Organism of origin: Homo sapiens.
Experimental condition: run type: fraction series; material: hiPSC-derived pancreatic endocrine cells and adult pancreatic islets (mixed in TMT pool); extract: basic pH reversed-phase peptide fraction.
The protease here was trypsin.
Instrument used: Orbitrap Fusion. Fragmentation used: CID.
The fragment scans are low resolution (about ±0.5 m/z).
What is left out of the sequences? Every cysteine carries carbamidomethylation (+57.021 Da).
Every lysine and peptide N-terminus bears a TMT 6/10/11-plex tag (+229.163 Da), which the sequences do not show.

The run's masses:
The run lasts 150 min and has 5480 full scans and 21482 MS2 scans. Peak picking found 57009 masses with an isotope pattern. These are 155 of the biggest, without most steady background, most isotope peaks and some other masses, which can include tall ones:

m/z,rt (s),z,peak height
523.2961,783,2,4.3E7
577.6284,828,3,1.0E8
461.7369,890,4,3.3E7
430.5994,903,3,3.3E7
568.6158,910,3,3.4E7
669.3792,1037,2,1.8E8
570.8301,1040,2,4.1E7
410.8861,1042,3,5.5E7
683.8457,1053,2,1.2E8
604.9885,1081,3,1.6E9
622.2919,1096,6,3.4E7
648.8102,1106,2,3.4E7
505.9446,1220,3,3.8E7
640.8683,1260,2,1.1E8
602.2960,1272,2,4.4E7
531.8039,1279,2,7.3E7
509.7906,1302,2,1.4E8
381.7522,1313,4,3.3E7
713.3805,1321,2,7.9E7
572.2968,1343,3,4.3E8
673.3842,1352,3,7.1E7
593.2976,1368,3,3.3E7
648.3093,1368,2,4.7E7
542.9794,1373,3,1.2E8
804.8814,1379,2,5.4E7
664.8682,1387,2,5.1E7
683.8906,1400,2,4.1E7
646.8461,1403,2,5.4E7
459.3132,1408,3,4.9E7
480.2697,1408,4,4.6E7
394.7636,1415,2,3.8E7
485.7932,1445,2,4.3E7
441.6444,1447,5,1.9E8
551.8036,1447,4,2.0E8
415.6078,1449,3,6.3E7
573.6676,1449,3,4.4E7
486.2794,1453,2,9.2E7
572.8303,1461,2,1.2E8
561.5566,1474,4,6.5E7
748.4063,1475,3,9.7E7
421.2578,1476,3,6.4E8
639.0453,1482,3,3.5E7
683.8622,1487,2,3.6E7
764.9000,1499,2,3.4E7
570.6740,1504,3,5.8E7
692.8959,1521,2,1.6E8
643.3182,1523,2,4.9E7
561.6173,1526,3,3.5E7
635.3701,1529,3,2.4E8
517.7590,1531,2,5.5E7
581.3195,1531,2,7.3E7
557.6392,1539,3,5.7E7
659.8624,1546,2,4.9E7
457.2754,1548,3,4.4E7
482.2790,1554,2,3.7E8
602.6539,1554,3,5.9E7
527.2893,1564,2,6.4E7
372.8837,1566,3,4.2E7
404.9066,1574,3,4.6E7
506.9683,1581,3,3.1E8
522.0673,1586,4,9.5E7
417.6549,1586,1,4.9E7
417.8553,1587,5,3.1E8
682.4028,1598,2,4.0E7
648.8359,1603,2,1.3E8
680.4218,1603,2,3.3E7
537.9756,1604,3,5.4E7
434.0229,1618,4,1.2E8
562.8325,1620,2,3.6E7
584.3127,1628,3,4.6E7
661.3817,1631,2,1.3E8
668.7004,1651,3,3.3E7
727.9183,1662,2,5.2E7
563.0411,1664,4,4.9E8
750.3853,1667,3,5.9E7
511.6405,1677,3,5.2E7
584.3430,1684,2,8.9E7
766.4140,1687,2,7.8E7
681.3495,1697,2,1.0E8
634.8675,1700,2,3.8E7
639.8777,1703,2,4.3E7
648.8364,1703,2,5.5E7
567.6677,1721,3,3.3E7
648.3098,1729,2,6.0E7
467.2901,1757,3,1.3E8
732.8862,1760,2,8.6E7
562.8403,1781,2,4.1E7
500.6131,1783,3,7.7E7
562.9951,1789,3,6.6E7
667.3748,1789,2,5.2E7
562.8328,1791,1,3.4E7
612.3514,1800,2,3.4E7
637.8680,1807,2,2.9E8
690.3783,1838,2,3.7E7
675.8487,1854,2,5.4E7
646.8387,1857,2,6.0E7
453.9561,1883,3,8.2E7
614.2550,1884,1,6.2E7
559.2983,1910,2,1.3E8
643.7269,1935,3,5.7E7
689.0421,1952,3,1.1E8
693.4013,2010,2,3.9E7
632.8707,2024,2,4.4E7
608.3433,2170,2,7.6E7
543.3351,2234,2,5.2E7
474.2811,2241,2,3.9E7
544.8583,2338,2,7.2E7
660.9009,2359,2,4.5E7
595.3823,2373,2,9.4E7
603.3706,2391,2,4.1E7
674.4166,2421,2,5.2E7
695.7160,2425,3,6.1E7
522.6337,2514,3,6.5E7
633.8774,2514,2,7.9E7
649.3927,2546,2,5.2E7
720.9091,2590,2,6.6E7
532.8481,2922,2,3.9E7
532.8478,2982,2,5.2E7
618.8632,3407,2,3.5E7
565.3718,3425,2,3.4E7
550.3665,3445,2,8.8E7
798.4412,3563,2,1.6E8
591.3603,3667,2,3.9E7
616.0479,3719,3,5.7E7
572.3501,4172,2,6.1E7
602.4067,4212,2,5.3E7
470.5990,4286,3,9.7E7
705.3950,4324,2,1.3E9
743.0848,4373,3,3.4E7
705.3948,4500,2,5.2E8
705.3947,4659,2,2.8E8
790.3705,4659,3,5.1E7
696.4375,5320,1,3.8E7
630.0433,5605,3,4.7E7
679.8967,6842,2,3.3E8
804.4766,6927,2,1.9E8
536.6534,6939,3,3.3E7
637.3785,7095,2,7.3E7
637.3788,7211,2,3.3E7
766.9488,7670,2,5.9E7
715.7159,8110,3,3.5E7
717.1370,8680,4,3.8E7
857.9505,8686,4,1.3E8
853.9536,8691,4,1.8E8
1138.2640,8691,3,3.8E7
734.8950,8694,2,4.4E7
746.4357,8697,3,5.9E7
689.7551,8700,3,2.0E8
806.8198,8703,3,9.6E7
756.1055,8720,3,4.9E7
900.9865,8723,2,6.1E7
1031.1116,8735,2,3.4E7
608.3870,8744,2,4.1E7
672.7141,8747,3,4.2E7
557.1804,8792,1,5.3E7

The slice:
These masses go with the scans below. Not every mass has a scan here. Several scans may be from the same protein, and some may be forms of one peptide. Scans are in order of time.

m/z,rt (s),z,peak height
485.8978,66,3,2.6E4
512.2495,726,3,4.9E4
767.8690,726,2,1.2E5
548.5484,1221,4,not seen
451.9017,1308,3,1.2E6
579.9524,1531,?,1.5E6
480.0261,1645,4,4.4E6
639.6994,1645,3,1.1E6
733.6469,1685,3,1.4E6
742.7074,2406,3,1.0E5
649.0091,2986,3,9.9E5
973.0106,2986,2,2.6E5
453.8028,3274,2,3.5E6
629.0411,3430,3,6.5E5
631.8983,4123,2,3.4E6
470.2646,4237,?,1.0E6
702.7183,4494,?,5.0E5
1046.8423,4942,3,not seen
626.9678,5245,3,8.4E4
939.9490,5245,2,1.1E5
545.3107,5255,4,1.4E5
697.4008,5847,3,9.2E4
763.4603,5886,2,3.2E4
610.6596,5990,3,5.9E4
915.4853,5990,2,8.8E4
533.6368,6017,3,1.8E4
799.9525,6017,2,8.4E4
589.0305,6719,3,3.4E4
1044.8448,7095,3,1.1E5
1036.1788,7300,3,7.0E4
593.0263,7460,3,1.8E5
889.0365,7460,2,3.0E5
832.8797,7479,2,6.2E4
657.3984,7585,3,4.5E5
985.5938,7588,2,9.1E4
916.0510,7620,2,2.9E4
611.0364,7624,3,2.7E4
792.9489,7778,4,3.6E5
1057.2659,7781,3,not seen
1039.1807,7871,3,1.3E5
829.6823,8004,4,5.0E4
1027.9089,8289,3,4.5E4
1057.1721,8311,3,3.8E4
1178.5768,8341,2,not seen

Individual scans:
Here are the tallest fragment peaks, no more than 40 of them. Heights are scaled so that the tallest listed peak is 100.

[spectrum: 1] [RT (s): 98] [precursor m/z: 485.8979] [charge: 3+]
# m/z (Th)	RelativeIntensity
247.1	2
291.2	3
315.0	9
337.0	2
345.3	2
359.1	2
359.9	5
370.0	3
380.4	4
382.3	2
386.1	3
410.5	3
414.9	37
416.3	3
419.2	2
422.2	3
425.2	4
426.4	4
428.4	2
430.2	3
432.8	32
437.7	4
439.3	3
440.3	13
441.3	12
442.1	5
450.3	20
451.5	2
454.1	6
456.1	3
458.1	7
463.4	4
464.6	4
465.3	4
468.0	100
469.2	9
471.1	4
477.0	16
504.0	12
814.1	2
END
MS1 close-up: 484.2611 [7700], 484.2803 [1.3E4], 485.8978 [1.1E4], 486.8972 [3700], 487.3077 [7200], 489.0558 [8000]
Peptide candidates: unassigned

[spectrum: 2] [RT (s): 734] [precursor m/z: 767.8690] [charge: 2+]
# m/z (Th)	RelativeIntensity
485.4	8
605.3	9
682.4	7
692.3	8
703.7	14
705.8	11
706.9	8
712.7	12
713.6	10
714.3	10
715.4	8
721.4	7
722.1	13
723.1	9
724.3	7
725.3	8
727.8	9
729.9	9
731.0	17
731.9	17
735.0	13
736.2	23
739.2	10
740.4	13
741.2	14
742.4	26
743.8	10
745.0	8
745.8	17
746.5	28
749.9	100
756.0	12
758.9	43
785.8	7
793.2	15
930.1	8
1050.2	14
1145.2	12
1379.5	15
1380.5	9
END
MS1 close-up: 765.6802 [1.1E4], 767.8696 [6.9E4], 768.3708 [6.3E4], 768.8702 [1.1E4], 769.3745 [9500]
Peptide candidates:
  CSQSTPCPVNR (prob. 0.99)
From: Filamin A-interacting protein 1-like (FILIP1L, Q4L180)
Ions assigned: [(605.3, "b3"), (692.3, "b4"), (725.3, "y6-17"), (742.4, "y6"), (758.9, "precursor-18^2"), (793.2, "b5"), (930.1, "y8"), (1050.2, "b7"), (1145.2, "y10")]

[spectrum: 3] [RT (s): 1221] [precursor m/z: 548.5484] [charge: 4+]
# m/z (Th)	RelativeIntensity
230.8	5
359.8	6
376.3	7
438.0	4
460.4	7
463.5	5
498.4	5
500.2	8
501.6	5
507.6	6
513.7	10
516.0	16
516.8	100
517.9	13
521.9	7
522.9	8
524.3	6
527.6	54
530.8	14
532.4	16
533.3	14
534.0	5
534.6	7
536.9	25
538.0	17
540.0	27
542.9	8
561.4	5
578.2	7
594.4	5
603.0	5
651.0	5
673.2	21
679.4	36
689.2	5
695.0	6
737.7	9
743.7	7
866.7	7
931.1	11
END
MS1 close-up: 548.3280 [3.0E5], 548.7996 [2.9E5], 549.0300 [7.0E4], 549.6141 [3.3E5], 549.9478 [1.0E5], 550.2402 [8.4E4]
Peptide candidates:
  TETQNALKEEEERR (prob. 0.99)
From: Transcriptional regulator ATRX (ATRX, P46100)
Ions assigned: [(359.8, "y5^2"), (561.4, "b3"), (603.0, "y7^2"), (673.2, "b8^2 or b13^3"), (695.0, "y9^2"), (737.7, "b9^2"), (931.1, "y13^2 or b12^2")]

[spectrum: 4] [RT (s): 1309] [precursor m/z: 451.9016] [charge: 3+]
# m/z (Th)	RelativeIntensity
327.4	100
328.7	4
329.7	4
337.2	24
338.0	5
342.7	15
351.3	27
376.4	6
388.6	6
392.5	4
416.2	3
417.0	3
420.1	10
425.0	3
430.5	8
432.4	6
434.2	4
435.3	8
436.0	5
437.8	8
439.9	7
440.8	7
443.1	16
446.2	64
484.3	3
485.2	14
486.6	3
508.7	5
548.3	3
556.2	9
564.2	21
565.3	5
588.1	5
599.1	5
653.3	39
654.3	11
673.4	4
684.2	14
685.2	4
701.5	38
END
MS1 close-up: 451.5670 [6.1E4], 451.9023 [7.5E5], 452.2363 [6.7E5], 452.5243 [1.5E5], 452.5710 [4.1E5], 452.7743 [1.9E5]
Peptide candidates:
  YGNHPAFYR (prob. 0.99)
From: Glycoprotein endo-alpha-1,2-mannosidase (MANEA, Q5SRI9)
Ions assigned: [(327.4, "y5^2"), (351.3, "b4^2"), (435.3, "b6^2"), (446.2, "precursor-18^3"), (485.2, "y3"), (508.7, "b7^2"), (556.2, "y4"), (564.2, "b3"), (565.3, "b3 M+1"), (653.3, "y5"), (654.3, "y5 M+1")]

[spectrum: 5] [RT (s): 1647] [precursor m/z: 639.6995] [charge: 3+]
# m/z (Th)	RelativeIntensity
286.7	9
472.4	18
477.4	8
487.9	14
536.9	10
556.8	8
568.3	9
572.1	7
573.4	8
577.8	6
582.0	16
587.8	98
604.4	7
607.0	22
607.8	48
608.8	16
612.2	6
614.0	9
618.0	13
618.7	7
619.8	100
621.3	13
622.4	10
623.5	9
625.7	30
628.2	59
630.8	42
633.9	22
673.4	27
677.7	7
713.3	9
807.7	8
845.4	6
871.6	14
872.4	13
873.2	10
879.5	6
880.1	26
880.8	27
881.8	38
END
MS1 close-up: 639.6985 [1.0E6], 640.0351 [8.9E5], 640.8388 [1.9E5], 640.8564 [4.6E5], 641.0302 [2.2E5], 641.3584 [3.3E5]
Peptide candidates:
  EKEELEEIRQR (prob. 0.90)
From: RNA-binding protein 25 (RBM25, P49756)
Ions assigned: [(286.7, "y4^2"), (472.4, "y7^2"), (487.9, "b4^2"), (536.9, "y8^2"), (572.1, "y4"), (633.9, "precursor-18^3"), (673.4, "b7^2"), (845.4, "b3")]

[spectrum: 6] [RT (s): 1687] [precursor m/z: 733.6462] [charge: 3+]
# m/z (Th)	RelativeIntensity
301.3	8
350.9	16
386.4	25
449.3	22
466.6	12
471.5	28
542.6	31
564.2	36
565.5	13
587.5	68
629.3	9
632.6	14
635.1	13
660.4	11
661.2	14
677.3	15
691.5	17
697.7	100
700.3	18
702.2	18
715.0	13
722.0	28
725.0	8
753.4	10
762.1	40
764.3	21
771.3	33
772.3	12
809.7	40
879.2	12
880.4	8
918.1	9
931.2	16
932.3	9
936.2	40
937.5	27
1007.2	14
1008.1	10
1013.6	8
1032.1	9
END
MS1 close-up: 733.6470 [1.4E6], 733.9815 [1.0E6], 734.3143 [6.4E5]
Peptide candidates:
  APCAAACTCAGDSLDCGGR (prob. 0.99)
From: Leucine-rich repeats and immunoglobulin-like domains protein 1 (LRIG1, Q96JA1)
Ions assigned: [(301.3, "b1"), (449.3, "y4"), (564.2, "y5"), (629.3, "b4"), (632.6, "b10^2"), (635.1, "y12^2"), (661.2, "b11^2"), (677.3, "y6"), (700.3, "b5"), (715.0, "y13^2"), (762.1, "b13^2"), (764.3, "y7"), (771.3, "b6"), (772.3, "b6 M+1"), (809.7, "b14-18^2"), (879.2, "y8"), (880.4, "y8 M+1"), (931.2, "b7"), (932.3, "b7 M+1"), (936.2, "y9"), (1007.2, "y10"), (1008.1, "y10 M+1")]

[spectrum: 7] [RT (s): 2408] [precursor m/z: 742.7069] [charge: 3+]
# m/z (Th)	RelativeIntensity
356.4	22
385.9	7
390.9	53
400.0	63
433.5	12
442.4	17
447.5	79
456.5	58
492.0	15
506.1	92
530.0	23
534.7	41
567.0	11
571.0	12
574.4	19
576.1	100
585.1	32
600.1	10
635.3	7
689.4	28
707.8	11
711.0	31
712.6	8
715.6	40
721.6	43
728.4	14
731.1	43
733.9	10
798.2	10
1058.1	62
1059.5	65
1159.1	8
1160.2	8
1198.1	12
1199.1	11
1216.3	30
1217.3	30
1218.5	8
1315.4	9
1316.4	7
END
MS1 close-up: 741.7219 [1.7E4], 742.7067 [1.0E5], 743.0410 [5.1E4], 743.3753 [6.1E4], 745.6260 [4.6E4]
Peptide candidates:
  TTAAHSLVGTPYYM[+15.9949]SPER (prob. 0.90)
From: Serine/threonine-protein kinase Nek6 (NEK6, Q9HC98) (or a close relative)
Ions assigned: [(356.4, "b5^2"), (400.0, "b6^2 or y6^2"), (456.5, "b7^2"), (506.1, "b8^2"), (530.0, "y8^2"), (534.7, "b9^2"), (571.0, "y9-18^2"), (585.1, "b10^2"), (600.1, "y10-17^2 or y10-18^2"), (635.3, "y5"), (711.0, "b5"), (798.2, "b6 or y6"), (1058.1, "y8"), (1159.1, "y9"), (1216.3, "y10"), (1315.4, "y11"), (1316.4, "y11 M+1")]

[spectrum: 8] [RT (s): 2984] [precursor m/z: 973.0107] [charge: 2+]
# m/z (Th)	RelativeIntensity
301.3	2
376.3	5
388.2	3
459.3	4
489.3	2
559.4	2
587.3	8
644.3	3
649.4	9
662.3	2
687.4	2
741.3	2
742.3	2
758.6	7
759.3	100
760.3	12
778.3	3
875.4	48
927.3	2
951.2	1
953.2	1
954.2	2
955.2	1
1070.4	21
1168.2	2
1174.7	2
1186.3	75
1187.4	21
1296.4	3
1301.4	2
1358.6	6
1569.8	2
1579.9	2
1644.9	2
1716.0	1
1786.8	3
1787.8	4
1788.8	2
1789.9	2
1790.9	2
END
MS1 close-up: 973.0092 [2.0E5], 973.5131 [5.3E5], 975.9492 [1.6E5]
Peptide candidates:
  ASAQGDPDVPECLK (prob. 0.99)
From: E3 ubiquitin-protein ligase UBR4 (UBR4, Q5T4S7)
Ions assigned: [(301.3, "b1"), (376.3, "y1"), (388.2, "b2"), (459.3, "b3"), (489.3, "y2"), (587.3, "b4"), (644.3, "b5"), (649.4, "y3"), (741.3, "b6-18"), (742.3, "b6-17"), (759.3, "b6"), (760.3, "b6 M+1"), (778.3, "y4"), (875.4, "y5"), (1070.4, "b9"), (1186.3, "y8"), (1187.4, "y8 M+1"), (1296.4, "b11"), (1358.6, "y10"), (1569.8, "b13"), (1644.9, "y13")]

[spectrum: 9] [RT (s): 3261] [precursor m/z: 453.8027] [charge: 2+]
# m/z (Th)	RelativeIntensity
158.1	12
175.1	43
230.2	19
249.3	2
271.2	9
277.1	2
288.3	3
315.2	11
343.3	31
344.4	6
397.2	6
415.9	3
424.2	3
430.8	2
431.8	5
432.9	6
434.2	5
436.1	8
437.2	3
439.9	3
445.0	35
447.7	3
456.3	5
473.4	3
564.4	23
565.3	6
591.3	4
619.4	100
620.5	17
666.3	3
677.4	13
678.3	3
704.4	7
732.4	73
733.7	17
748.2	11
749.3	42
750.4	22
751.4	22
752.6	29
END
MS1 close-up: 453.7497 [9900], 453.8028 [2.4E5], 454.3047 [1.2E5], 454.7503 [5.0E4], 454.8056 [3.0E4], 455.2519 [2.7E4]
Peptide candidates: unassigned

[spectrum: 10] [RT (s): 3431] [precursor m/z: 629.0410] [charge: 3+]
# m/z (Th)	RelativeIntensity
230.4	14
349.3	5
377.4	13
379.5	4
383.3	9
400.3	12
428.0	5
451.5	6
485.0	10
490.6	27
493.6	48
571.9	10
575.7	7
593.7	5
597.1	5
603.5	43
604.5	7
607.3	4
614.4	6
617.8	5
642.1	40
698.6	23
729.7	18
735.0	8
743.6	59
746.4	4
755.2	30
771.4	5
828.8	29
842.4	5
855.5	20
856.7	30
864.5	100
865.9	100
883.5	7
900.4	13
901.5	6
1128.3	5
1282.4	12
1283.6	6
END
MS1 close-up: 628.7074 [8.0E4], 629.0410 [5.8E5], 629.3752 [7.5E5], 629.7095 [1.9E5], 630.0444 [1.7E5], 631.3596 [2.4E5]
Peptide candidates:
  FLLPAENNKPQR (prob. 0.99)
From: Mitochondrial mRNA pseudouridine synthase RPUSD3 (RPUSD3, Q6P087)
Ions assigned: [(349.3, "a1"), (377.4, "b1"), (379.5, "y4^2"), (383.3, "y3-17"), (400.3, "y3"), (485.0, "y6-17^2"), (490.6, "b2"), (493.6, "y6^2"), (593.7, "y8^2"), (603.5, "b3"), (604.5, "b3 M+1"), (642.1, "y9^2"), (698.6, "y10^2"), (743.6, "b9^2"), (755.2, "y11^2"), (771.4, "b5"), (900.4, "b6"), (901.5, "b6 M+1")]

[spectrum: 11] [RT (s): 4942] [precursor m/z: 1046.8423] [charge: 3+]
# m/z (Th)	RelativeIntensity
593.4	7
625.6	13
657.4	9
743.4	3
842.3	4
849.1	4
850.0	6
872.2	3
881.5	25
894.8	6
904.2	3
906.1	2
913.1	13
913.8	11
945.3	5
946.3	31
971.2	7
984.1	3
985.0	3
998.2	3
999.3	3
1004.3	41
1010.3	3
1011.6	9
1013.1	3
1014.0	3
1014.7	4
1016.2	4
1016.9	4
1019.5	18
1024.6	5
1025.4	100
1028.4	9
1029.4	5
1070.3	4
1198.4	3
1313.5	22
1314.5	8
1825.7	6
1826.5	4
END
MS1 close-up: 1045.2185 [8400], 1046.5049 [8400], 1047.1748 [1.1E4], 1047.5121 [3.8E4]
Peptide candidates:
  ELAAEVEVQDGPNEDGEM[+15.9949]FM[+15.9949]RPGK (prob. 0.90)
From: Cytochrome c1, heme protein, mitochondrial (CYC1, P08574)
Ions assigned: [(657.4, "y9^2 or b10^2"), (743.4, "b5"), (842.3, "b6"), (913.1, "y14^2 or b15^2"), (1070.3, "b8"), (1313.5, "y9 or b10")]

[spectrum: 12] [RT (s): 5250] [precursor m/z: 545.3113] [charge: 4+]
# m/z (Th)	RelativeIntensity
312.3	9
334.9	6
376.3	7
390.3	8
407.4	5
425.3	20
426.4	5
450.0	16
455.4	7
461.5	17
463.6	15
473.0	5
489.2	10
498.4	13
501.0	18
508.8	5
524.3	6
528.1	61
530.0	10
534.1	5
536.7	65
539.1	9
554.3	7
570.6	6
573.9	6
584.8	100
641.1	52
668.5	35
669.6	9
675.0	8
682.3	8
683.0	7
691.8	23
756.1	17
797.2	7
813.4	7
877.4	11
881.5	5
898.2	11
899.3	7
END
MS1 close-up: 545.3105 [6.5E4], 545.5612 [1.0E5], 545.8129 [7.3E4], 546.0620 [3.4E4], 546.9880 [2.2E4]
Peptide candidates:
  LRAENLQLLTENELHR (prob. 0.99)
From: Protein HEXIM1 (HEXIM1, O94992)
Ions assigned: [(312.3, "y2"), (334.9, "y5^2"), (425.3, "y3"), (426.4, "y3 M+1"), (528.1, "b7^2"), (554.3, "y4"), (570.6, "b3"), (584.8, "b8^2"), (641.1, "b9^2"), (668.5, "y5"), (669.6, "y5 M+1"), (691.8, "b10^2"), (756.1, "b11^2"), (813.4, "b5"), (877.4, "b13^2"), (881.5, "y7-17"), (898.2, "y7"), (899.3, "y7 M+1")]

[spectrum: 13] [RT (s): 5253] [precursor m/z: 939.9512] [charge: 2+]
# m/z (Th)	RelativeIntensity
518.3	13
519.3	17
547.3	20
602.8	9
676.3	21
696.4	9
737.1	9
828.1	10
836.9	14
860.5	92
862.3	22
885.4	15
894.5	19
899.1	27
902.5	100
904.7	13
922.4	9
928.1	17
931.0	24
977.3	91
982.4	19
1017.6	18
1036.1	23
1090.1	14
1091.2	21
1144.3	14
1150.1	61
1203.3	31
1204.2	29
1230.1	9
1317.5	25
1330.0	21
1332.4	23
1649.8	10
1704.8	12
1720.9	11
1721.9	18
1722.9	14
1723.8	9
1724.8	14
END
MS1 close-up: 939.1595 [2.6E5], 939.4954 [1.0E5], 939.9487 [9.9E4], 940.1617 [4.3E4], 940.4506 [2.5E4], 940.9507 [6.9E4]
Peptide candidates:
  GMEEGEDNLLCNLR (prob. 0.99)
From: Integrator complex subunit 2 (INTS2, Q9H0H0)
Ions assigned: [(519.3, "a3"), (547.3, "b3"), (676.3, "b4"), (862.3, "b6"), (885.4, "y7-17"), (902.5, "y7"), (931.0, "precursor-18^2"), (977.3, "b7"), (1017.6, "y8"), (1091.2, "b8"), (1203.3, "y10"), (1204.2, "y10 M+1"), (1317.5, "b10"), (1332.4, "y11"), (1704.8, "b13")]

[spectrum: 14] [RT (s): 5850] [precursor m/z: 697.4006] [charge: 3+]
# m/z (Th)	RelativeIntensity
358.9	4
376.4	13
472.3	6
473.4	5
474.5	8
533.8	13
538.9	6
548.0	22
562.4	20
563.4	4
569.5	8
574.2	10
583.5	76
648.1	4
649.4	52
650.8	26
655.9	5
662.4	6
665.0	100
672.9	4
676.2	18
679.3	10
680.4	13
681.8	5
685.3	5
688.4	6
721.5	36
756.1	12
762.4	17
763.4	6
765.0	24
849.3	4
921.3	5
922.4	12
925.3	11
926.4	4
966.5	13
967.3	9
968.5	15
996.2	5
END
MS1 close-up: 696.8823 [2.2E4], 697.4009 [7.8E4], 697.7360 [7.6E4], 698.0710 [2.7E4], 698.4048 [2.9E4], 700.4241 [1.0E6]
Peptide candidates:
  KEGSSFAYISWK (prob. 0.99)
From: Peptide-N(4)-(N-acetyl-beta-glucosaminyl)asparagine amidase (NGLY1, Q96IV0)
Ions assigned: [(358.9, "b2^2"), (376.4, "y1"), (474.5, "b5^2"), (538.9, "b6-18^2"), (548.0, "b6^2"), (562.4, "y2"), (563.4, "y2 M+1"), (574.2, "b7-18^2"), (583.5, "b7^2"), (649.4, "y3"), (655.9, "b8-18^2"), (665.0, "b8^2"), (721.5, "b9^2"), (756.1, "b10-18^2"), (762.4, "y4"), (763.4, "y4 M+1"), (765.0, "b10^2"), (925.3, "y5"), (926.4, "y5 M+1")]

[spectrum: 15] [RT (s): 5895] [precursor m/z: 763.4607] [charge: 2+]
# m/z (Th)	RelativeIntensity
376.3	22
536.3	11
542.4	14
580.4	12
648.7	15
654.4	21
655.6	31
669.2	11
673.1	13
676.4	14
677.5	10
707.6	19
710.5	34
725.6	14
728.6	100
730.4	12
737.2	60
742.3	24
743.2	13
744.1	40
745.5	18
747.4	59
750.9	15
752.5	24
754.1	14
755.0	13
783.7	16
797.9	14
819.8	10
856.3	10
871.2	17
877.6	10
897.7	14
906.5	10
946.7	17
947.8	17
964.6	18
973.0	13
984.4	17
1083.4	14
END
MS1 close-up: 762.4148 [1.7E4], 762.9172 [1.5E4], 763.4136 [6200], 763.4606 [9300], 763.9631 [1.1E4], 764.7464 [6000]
Peptide candidates:
  NVVLQYGFK (prob. 0.99)
From: Carnosine N-methyltransferase (CARNMT1, Q8N4J0)
Ions assigned: [(376.3, "y1"), (542.4, "b3"), (580.4, "y3"), (655.6, "b4"), (783.7, "b5"), (946.7, "b6")]

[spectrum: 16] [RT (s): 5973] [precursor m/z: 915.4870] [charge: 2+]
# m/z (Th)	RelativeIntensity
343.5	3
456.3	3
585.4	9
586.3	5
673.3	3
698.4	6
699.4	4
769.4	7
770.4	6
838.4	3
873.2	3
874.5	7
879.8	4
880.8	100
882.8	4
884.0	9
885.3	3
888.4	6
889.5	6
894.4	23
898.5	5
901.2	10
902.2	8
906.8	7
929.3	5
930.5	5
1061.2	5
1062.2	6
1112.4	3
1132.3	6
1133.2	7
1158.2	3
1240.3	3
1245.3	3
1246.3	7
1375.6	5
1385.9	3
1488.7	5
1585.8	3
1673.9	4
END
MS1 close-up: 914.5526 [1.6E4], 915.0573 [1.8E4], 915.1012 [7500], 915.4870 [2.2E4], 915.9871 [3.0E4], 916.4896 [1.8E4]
Peptide candidates:
  LLELACPGATEAEAR (prob. 0.90)
From: Glycolipid transfer protein domain-containing protein 2 (GLTPD2, A6NH11)
Ions assigned: [(456.3, "b2"), (585.4, "b3"), (698.4, "b4"), (769.4, "b5"), (884.0, "y9-17"), (901.2, "y9"), (929.3, "b6"), (1061.2, "y10"), (1132.3, "y11"), (1245.3, "y12")]

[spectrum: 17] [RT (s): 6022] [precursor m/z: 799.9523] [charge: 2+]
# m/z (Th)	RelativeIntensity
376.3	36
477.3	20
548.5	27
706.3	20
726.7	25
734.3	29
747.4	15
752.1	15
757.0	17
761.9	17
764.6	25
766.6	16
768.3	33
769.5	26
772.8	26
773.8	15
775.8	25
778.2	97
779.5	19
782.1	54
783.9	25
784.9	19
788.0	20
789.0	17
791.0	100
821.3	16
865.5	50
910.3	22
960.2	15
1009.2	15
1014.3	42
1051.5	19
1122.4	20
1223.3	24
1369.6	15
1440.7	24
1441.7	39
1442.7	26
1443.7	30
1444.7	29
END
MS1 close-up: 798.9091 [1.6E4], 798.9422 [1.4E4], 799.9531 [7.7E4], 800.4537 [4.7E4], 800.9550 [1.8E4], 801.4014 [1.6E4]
Peptide candidates:
  GFNWSSTLTK (prob. 0.99)
From: Zinc finger protein 714 (ZNF714, Q96N38) (or a close relative)
Ions assigned: [(376.3, "y1"), (477.3, "y2"), (548.5, "b3"), (706.3, "a4"), (734.3, "b4"), (778.2, "y5"), (791.0, "precursor-18^2"), (821.3, "b5"), (865.5, "y6"), (1051.5, "y7"), (1122.4, "b8"), (1223.3, "b9")]

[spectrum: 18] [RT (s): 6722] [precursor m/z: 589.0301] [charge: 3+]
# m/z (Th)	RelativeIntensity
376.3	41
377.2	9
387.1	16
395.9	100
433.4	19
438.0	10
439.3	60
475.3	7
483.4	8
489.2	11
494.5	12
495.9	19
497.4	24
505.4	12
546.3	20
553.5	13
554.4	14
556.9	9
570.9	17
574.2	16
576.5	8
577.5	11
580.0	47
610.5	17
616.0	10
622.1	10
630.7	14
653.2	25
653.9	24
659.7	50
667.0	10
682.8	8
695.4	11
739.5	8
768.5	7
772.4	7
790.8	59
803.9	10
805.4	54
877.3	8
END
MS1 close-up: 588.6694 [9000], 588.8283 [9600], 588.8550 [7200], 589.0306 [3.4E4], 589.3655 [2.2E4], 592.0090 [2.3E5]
Peptide candidates:
  FYRAPEIIIGK (prob. 0.98)
From: Serine/threonine-protein kinase PRP4 homolog (PRP4K, Q13523)
Ions assigned: [(376.3, "y1"), (387.1, "y5^2"), (433.4, "y2"), (497.4, "b6^2"), (546.3, "y3"), (610.5, "b8^2"), (659.7, "y4"), (667.0, "b9^2"), (695.4, "b10^2 or y10^2"), (739.5, "a4"), (772.4, "y5")]

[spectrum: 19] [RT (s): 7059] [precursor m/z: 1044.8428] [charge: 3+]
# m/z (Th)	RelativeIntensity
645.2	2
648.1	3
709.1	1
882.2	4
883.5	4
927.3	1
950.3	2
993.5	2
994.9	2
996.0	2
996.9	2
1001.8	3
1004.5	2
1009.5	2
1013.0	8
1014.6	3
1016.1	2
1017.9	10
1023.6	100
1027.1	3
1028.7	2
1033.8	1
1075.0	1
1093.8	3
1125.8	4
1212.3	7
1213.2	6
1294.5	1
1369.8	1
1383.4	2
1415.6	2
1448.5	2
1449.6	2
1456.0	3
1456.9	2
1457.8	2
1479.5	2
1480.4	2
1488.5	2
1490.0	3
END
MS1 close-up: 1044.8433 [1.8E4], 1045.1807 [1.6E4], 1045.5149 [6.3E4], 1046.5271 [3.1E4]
Peptide candidates:
  TYSWDNAQVILVGNKCDM[+15.9949]EEER selected as M+1 (prob. 0.25)
  TYSWDNAQVILVGN[+0.9840]KCDM[+15.9949]EEER (prob. 0.20)
The extra dalton could be deamidation or an isotope peak.
From: Ras-related protein Rab-3B (RAB3B, P20337), if the peptide is right
Ions assigned (top candidate): [(1125.8, "y17^2"), (1212.3, "b17^2")]

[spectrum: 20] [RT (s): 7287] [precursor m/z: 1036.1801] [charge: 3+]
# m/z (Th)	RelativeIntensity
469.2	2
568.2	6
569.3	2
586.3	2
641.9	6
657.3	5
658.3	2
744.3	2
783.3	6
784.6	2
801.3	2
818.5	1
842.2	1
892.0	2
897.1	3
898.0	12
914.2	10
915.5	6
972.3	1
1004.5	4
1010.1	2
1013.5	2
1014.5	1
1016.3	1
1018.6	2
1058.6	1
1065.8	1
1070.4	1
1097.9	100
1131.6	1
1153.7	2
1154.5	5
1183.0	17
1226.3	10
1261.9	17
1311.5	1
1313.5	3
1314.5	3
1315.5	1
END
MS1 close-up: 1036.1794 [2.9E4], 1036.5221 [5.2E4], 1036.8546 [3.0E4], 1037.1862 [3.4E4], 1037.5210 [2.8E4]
Peptide candidates:
  ELAAEVEVQDGPNEDGEMFMRPGK (prob. 0.60)
From: Cytochrome c1, heme protein, mitochondrial (CYC1, P08574), if the peptide is right
Ions assigned: [(586.3, "a4"), (1183.0, "y19^2"), (1313.5, "b10")]

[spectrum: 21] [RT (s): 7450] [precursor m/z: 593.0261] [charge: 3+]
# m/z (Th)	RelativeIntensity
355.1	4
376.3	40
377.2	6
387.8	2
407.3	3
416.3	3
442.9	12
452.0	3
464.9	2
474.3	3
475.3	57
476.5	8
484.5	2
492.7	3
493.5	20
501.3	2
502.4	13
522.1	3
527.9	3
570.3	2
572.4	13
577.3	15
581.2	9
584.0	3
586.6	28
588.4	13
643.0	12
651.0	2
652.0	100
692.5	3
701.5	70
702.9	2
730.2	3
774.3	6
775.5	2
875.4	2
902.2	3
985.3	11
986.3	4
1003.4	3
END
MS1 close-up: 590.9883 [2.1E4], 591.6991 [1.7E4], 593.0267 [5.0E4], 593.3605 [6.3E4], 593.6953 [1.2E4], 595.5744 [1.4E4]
Peptide candidates:
  ATVSAATATWLVK (prob. 0.99)
From: RUS family member 1 (RUSF1, Q96GQ5)
Ions assigned: [(376.3, "y1"), (377.2, "y1 M+1"), (407.3, "b7-18^2"), (416.3, "b7^2"), (442.9, "b8-18^2"), (452.0, "b8^2"), (475.3, "y2"), (476.5, "y2 M+1"), (493.5, "b9-18^2"), (501.3, "b3"), (502.4, "b9^2"), (586.6, "b10-18^2 or y9-18^2"), (588.4, "y3 or b4"), (643.0, "b11-18^2"), (652.0, "b11^2"), (692.5, "b12-18^2"), (701.5, "b12^2"), (774.3, "y4"), (775.5, "y4 M+1"), (875.4, "y5"), (1003.4, "b9")]

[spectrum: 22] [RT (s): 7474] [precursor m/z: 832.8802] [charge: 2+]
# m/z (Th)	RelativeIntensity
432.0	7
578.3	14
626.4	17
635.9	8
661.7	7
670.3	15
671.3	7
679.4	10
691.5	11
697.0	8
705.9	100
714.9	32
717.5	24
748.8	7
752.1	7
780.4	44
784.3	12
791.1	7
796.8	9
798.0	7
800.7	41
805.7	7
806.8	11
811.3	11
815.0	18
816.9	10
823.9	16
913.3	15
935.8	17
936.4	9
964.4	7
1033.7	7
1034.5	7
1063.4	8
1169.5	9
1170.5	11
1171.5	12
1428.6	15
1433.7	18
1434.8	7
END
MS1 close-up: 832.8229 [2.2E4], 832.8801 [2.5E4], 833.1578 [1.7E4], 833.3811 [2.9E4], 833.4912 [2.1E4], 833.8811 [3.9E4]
Peptide candidates:
  FMYLEGNADSAMS (prob. 0.90)
From: Tumor necrosis factor receptor superfamily member 10B (TNFRSF10B, O14763)
Ions assigned: [(752.1, "y8"), (784.3, "b4"), (823.9, "precursor-18^2"), (913.3, "b5"), (1428.6, "b11")]

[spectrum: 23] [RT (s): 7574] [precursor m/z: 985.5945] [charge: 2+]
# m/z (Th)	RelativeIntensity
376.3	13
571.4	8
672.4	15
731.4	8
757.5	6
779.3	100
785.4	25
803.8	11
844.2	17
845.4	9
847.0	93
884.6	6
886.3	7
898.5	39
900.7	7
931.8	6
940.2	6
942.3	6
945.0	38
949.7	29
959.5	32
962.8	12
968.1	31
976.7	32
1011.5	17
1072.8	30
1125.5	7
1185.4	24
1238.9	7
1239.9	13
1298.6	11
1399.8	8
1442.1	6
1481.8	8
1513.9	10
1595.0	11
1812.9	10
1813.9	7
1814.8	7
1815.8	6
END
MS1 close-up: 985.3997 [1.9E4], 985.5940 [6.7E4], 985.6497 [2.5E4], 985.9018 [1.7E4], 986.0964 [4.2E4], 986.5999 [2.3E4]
Peptide candidates:
  NLNTLLLNNNQIK (prob. 0.99)
From: Peroxidasin homolog (PXDN, Q92626)
Ions assigned: [(376.3, "y1"), (571.4, "b3"), (672.4, "b4"), (731.4, "y4"), (785.4, "b5"), (898.5, "b6"), (942.3, "y6-17"), (959.5, "y6"), (976.7, "precursor-18^2"), (1011.5, "b7"), (1072.8, "y7"), (1125.5, "b8"), (1185.4, "y8"), (1239.9, "b9"), (1298.6, "y9"), (1399.8, "y10"), (1481.8, "b11"), (1513.9, "y11"), (1595.0, "b12")]

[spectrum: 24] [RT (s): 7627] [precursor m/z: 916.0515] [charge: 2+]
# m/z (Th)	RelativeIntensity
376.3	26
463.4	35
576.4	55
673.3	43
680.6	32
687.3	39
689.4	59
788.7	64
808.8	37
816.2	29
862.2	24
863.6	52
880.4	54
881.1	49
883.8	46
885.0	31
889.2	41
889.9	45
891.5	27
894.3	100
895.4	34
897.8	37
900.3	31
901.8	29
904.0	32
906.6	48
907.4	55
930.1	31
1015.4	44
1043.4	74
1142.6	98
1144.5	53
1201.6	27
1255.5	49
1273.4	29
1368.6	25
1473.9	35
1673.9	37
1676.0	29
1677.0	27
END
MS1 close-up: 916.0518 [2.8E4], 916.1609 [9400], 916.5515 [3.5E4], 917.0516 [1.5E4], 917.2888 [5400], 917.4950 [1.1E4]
Peptide candidates:
  QSLEENIVILSK (prob. 0.99)
From: Hyaluronan mediated motility receptor (HMMR, O75330)
Ions assigned: [(376.3, "y1"), (463.4, "y2"), (576.4, "y3"), (687.3, "b4"), (689.4, "y4"), (788.7, "y5"), (816.2, "b5"), (901.8, "y6"), (907.4, "precursor-18^2"), (1015.4, "y7"), (1043.4, "b7"), (1142.6, "b8"), (1144.5, "y8"), (1273.4, "y9"), (1368.6, "b10"), (1473.9, "y11")]

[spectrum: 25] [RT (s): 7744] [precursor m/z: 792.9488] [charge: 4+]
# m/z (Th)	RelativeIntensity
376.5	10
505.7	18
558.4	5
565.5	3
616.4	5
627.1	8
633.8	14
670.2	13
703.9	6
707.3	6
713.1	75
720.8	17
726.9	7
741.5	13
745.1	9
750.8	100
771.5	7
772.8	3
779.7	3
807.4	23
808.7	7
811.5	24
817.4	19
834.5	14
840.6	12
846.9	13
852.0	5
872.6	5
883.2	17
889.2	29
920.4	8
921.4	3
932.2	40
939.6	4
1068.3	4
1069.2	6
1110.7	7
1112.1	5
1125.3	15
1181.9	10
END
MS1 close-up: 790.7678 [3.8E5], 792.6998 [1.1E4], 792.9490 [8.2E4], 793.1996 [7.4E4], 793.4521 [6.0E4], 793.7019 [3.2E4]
Peptide candidates:
  LKEGLDISHLQGQEELLSSQEK (prob. 0.99)
From: Solute carrier family 12 member 2 (SLC12A2, P55011)
Ions assigned: [(376.5, "y1"), (505.7, "y2"), (633.8, "y3"), (670.2, "b14^3"), (713.1, "b15^3"), (720.8, "y4"), (726.9, "b9^2"), (750.8, "b16^3"), (817.4, "b18^3"), (889.2, "b20^3"), (932.2, "b21^3"), (1125.3, "b16^2"), (1181.9, "b17^2")]

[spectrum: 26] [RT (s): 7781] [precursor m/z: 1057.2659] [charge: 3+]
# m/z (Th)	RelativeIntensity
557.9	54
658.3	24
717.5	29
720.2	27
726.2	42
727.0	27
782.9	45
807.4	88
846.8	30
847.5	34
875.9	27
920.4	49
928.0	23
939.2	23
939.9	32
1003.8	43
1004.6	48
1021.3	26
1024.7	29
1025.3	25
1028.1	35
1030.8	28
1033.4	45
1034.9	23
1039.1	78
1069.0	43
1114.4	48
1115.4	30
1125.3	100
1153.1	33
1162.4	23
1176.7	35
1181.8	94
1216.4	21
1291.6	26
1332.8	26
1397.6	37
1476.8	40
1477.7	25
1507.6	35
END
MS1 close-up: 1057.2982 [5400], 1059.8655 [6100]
Peptide candidates:
  LKEGLDISHLQGQEELLSSQEK selected as M+1 (prob. 0.99)
From: Solute carrier family 12 member 2 (SLC12A2, P55011)
Ions assigned: [(557.9, "b6^2"), (658.3, "b8^2"), (720.2, "y4"), (726.2, "b9^2"), (782.9, "b10^2"), (807.4, "y5"), (847.5, "b11^2"), (875.9, "b12^2"), (920.4, "y6"), (928.0, "y14^2"), (939.9, "b13^2"), (1003.8, "b14^2"), (1028.1, "y16^2"), (1033.4, "y7"), (1069.0, "b15^2"), (1114.4, "b6"), (1115.4, "b6 M+1"), (1125.3, "b16^2"), (1162.4, "y8"), (1181.8, "b17^2"), (1216.4, "b18-18^2 or b18-17^2"), (1291.6, "y9"), (1332.8, "b20^2"), (1397.6, "b21^2"), (1476.8, "y11"), (1477.7, "y11 M+1")]

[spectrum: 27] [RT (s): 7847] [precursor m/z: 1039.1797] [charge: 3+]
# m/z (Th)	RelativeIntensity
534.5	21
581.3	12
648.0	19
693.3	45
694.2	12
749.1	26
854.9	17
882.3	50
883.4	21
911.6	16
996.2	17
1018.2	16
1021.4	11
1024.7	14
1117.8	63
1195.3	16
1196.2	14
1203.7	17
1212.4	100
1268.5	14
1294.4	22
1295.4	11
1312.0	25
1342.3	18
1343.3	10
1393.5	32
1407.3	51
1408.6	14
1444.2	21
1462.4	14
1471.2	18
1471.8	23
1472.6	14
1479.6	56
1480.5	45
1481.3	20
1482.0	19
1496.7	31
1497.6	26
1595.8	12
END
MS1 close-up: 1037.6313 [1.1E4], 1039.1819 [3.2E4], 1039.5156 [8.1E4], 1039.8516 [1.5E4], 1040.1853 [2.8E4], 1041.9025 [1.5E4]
Peptide candidates:
  TYSWDNAQVILVGNKCDMEEER (prob. 0.99)
From: Ras-related protein Rab-3B (RAB3B, P20337)
Ions assigned: [(581.3, "b3"), (693.3, "y5"), (694.2, "y5 M+1"), (749.1, "y10^2 or b4-18"), (854.9, "y12^2"), (882.3, "b5"), (883.4, "b5 M+1"), (911.6, "y13^2"), (996.2, "b6"), (1024.7, "y15^2"), (1117.8, "y17^2"), (1195.3, "b8"), (1196.2, "b8 M+1"), (1212.4, "b17^2"), (1268.5, "b18-18^2 or y19^2"), (1294.4, "b9"), (1295.4, "b9 M+1"), (1312.0, "y20^2"), (1342.3, "b19^2"), (1393.5, "y21^2"), (1471.2, "b21^2"), (1496.7, "y10"), (1497.6, "y10 M+1"), (1595.8, "y11")]

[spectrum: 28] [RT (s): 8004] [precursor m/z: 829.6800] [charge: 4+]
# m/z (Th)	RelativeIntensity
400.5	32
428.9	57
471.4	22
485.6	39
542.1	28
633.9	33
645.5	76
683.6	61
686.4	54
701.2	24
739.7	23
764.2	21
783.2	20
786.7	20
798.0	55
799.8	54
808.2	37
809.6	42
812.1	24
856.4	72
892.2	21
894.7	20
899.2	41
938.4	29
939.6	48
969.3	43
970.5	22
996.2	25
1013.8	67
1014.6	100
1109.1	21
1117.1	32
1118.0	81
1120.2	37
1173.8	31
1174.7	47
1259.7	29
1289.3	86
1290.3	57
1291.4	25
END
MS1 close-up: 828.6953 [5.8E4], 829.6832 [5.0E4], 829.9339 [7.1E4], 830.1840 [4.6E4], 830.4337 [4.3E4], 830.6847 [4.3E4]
Peptide candidates:
  AVASQLGLLDEIKTEPDNAQEYCHR (prob. 0.99)
From: Zinc finger MYM-type protein 1 (ZMYM1, Q5SVZ6)
Ions assigned: [(471.4, "b3"), (542.1, "b9^2"), (686.4, "b5"), (764.2, "y5"), (783.2, "y17^3"), (856.4, "b7"), (892.2, "y6"), (899.2, "b13^2"), (1118.0, "y16^2"), (1120.2, "b17^2"), (1173.8, "y17^2"), (1289.3, "y10"), (1290.3, "y10 M+1")]

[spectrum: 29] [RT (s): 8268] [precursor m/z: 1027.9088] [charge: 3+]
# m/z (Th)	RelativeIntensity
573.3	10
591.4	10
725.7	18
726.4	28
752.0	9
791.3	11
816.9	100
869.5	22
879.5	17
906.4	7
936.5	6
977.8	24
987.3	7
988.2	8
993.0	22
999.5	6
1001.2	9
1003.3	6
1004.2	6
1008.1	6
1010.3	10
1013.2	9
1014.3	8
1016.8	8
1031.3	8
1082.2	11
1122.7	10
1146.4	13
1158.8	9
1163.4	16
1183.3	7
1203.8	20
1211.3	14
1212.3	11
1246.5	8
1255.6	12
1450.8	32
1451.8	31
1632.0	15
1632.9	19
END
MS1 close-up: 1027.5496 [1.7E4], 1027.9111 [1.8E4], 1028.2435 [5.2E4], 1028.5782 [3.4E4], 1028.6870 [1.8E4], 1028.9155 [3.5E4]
Peptide candidates:
  EVDKTPPPQPPLISSMDSISQK (prob. 0.90)
From: Ankyrin repeat and SAM domain-containing protein 1A (ANKS1A, Q92625)
Ions assigned: [(573.3, "b3"), (591.4, "y3"), (791.3, "y5"), (816.9, "y13^2"), (879.5, "b12^2"), (906.4, "y6"), (936.5, "b13^2"), (977.8, "y16^2"), (1146.4, "b17^2"), (1246.5, "b19^2 or y19-18^2"), (1255.6, "y19^2"), (1450.8, "b9"), (1451.8, "b9 M+1"), (1632.0, "y13"), (1632.9, "y13 M+1")]

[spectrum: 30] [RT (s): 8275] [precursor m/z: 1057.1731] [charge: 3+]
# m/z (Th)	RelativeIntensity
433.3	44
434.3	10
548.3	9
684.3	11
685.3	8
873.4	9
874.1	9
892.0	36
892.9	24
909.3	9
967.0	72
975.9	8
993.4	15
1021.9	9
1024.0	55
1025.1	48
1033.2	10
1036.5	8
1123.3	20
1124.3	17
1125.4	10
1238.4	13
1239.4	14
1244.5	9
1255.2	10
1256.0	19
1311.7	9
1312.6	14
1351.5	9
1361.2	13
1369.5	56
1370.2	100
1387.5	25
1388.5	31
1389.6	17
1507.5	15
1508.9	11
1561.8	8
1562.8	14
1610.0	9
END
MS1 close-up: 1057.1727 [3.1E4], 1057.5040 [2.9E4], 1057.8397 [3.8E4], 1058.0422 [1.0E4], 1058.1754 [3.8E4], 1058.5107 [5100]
Peptide candidates:
  NGYGFVEFEDSRDADDAVYELN[+0.9840]GK (prob. 0.90)
From: Serine/arginine-rich splicing factor 6 (SRSF6, Q13247)
Ions assigned: [(433.3, "y2"), (434.3, "y2 M+1"), (548.3, "y3"), (873.4, "b13^2"), (892.0, "y14^2"), (909.3, "b14^2"), (1024.0, "b16^2"), (1123.3, "y8"), (1124.3, "y8 M+1"), (1238.4, "y9"), (1244.5, "a9"), (1255.2, "b20^2"), (1311.7, "b21^2"), (1369.5, "b22^2 or b10-18"), (1387.5, "b10"), (1388.5, "b23-18^2")]

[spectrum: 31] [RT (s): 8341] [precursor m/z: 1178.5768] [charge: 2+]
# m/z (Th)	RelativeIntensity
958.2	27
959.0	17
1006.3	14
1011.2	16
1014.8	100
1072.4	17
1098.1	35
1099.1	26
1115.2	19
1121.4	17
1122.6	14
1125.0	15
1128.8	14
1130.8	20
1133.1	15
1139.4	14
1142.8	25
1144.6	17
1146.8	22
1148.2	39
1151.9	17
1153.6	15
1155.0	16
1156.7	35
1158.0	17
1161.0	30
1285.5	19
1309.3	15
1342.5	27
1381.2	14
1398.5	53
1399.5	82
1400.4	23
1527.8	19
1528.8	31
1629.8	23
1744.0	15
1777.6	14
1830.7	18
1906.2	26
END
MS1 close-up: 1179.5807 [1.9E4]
Peptide candidates:
  VPTSNTEGGWSCSLAEYIR (prob. 0.90)
From: E3 ubiquitin-protein ligase UBR4 (UBR4, Q5T4S7)
Ions assigned: [(958.2, "b7"), (959.0, "b7 M+1"), (1011.2, "y8"), (1014.8, "y18^2"), (1072.4, "b9"), (1098.1, "y9"), (1099.1, "y9 M+1"), (1398.5, "y12"), (1527.8, "y13")]

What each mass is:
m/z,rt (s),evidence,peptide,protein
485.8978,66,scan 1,no label,-
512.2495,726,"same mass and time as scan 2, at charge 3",CSQSTPCPVNR,FILIP1L
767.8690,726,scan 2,CSQSTPCPVNR,FILIP1L
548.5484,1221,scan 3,TETQNALKEEEERR,ATRX
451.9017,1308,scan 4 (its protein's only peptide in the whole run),YGNHPAFYR,MANEA (rests on one peptide)
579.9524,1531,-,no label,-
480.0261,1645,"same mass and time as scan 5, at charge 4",EKEELEEIRQR,RBM25
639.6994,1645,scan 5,EKEELEEIRQR,RBM25
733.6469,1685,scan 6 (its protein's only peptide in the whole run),APCAAACTCAGDSLDCGGR,LRIG1 (rests on one peptide)
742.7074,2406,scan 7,TTAAHSLVGTPYYM[+15.9949]SPER,NEK6 (or a close relative)
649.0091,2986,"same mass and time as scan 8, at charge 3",ASAQGDPDVPECLK,UBR4
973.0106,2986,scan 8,ASAQGDPDVPECLK,UBR4
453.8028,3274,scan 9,no label,-
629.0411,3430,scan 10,FLLPAENNKPQR,RPUSD3
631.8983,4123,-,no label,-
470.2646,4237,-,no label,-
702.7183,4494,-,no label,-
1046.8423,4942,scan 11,ELAAEVEVQDGPNEDGEM[+15.9949]FM[+15.9949]RPGK,CYC1
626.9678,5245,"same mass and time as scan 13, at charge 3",GMEEGEDNLLCNLR,INTS2
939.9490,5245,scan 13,GMEEGEDNLLCNLR,INTS2
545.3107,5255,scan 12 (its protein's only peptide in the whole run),LRAENLQLLTENELHR,HEXIM1 (rests on one peptide)
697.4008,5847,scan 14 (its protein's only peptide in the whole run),KEGSSFAYISWK,NGLY1 (rests on one peptide)
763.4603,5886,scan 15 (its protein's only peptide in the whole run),NVVLQYGFK,CARNMT1 (rests on one peptide)
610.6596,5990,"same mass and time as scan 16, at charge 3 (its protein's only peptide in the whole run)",LLELACPGATEAEAR,GLTPD2 (rests on one peptide)
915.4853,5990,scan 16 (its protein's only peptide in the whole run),LLELACPGATEAEAR,GLTPD2 (rests on one peptide)
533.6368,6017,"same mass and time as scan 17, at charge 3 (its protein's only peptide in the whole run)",GFNWSSTLTK,ZNF714 (or a close relative) (rests on one peptide)
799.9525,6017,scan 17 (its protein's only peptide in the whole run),GFNWSSTLTK,ZNF714 (or a close relative) (rests on one peptide)
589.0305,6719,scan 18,FYRAPEIIIGK,PRP4K
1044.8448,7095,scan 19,TYSWDNAQVILVGNKCDM[+15.9949]EEER selected as M+1 (only a guess),"RAB3B, if the peptide is right"
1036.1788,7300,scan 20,ELAAEVEVQDGPNEDGEMFMRPGK (uncertain),"CYC1, if the peptide is right"
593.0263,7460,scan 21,ATVSAATATWLVK,RUSF1
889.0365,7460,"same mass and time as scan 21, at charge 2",ATVSAATATWLVK,RUSF1
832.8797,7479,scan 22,FMYLEGNADSAMS,TNFRSF10B
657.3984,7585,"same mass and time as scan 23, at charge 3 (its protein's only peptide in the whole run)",NLNTLLLNNNQIK,PXDN (rests on one peptide)
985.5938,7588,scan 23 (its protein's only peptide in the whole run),NLNTLLLNNNQIK,PXDN (rests on one peptide)
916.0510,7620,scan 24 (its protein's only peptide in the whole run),QSLEENIVILSK,HMMR (rests on one peptide)
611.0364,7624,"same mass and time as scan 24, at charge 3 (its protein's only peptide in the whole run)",QSLEENIVILSK,HMMR (rests on one peptide)
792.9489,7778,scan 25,LKEGLDISHLQGQEELLSSQEK,SLC12A2
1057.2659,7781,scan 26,LKEGLDISHLQGQEELLSSQEK selected as M+1,SLC12A2
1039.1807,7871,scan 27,TYSWDNAQVILVGNKCDMEEER,RAB3B
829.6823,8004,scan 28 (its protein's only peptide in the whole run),AVASQLGLLDEIKTEPDNAQEYCHR,ZMYM1 (rests on one peptide)
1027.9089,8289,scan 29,EVDKTPPPQPPLISSMDSISQK,ANKS1A
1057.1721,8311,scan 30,NGYGFVEFEDSRDADDAVYELN[+0.9840]GK,SRSF6
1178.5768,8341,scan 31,VPTSNTEGGWSCSLAEYIR,UBR4

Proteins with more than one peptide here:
- Scans 8 and 31: 2 peptides of E3 ubiquitin-protein ligase UBR4 (UBR4, Q5T4S7). These scans cover residues 768-781 and 5110-5128 of its 5183 residues.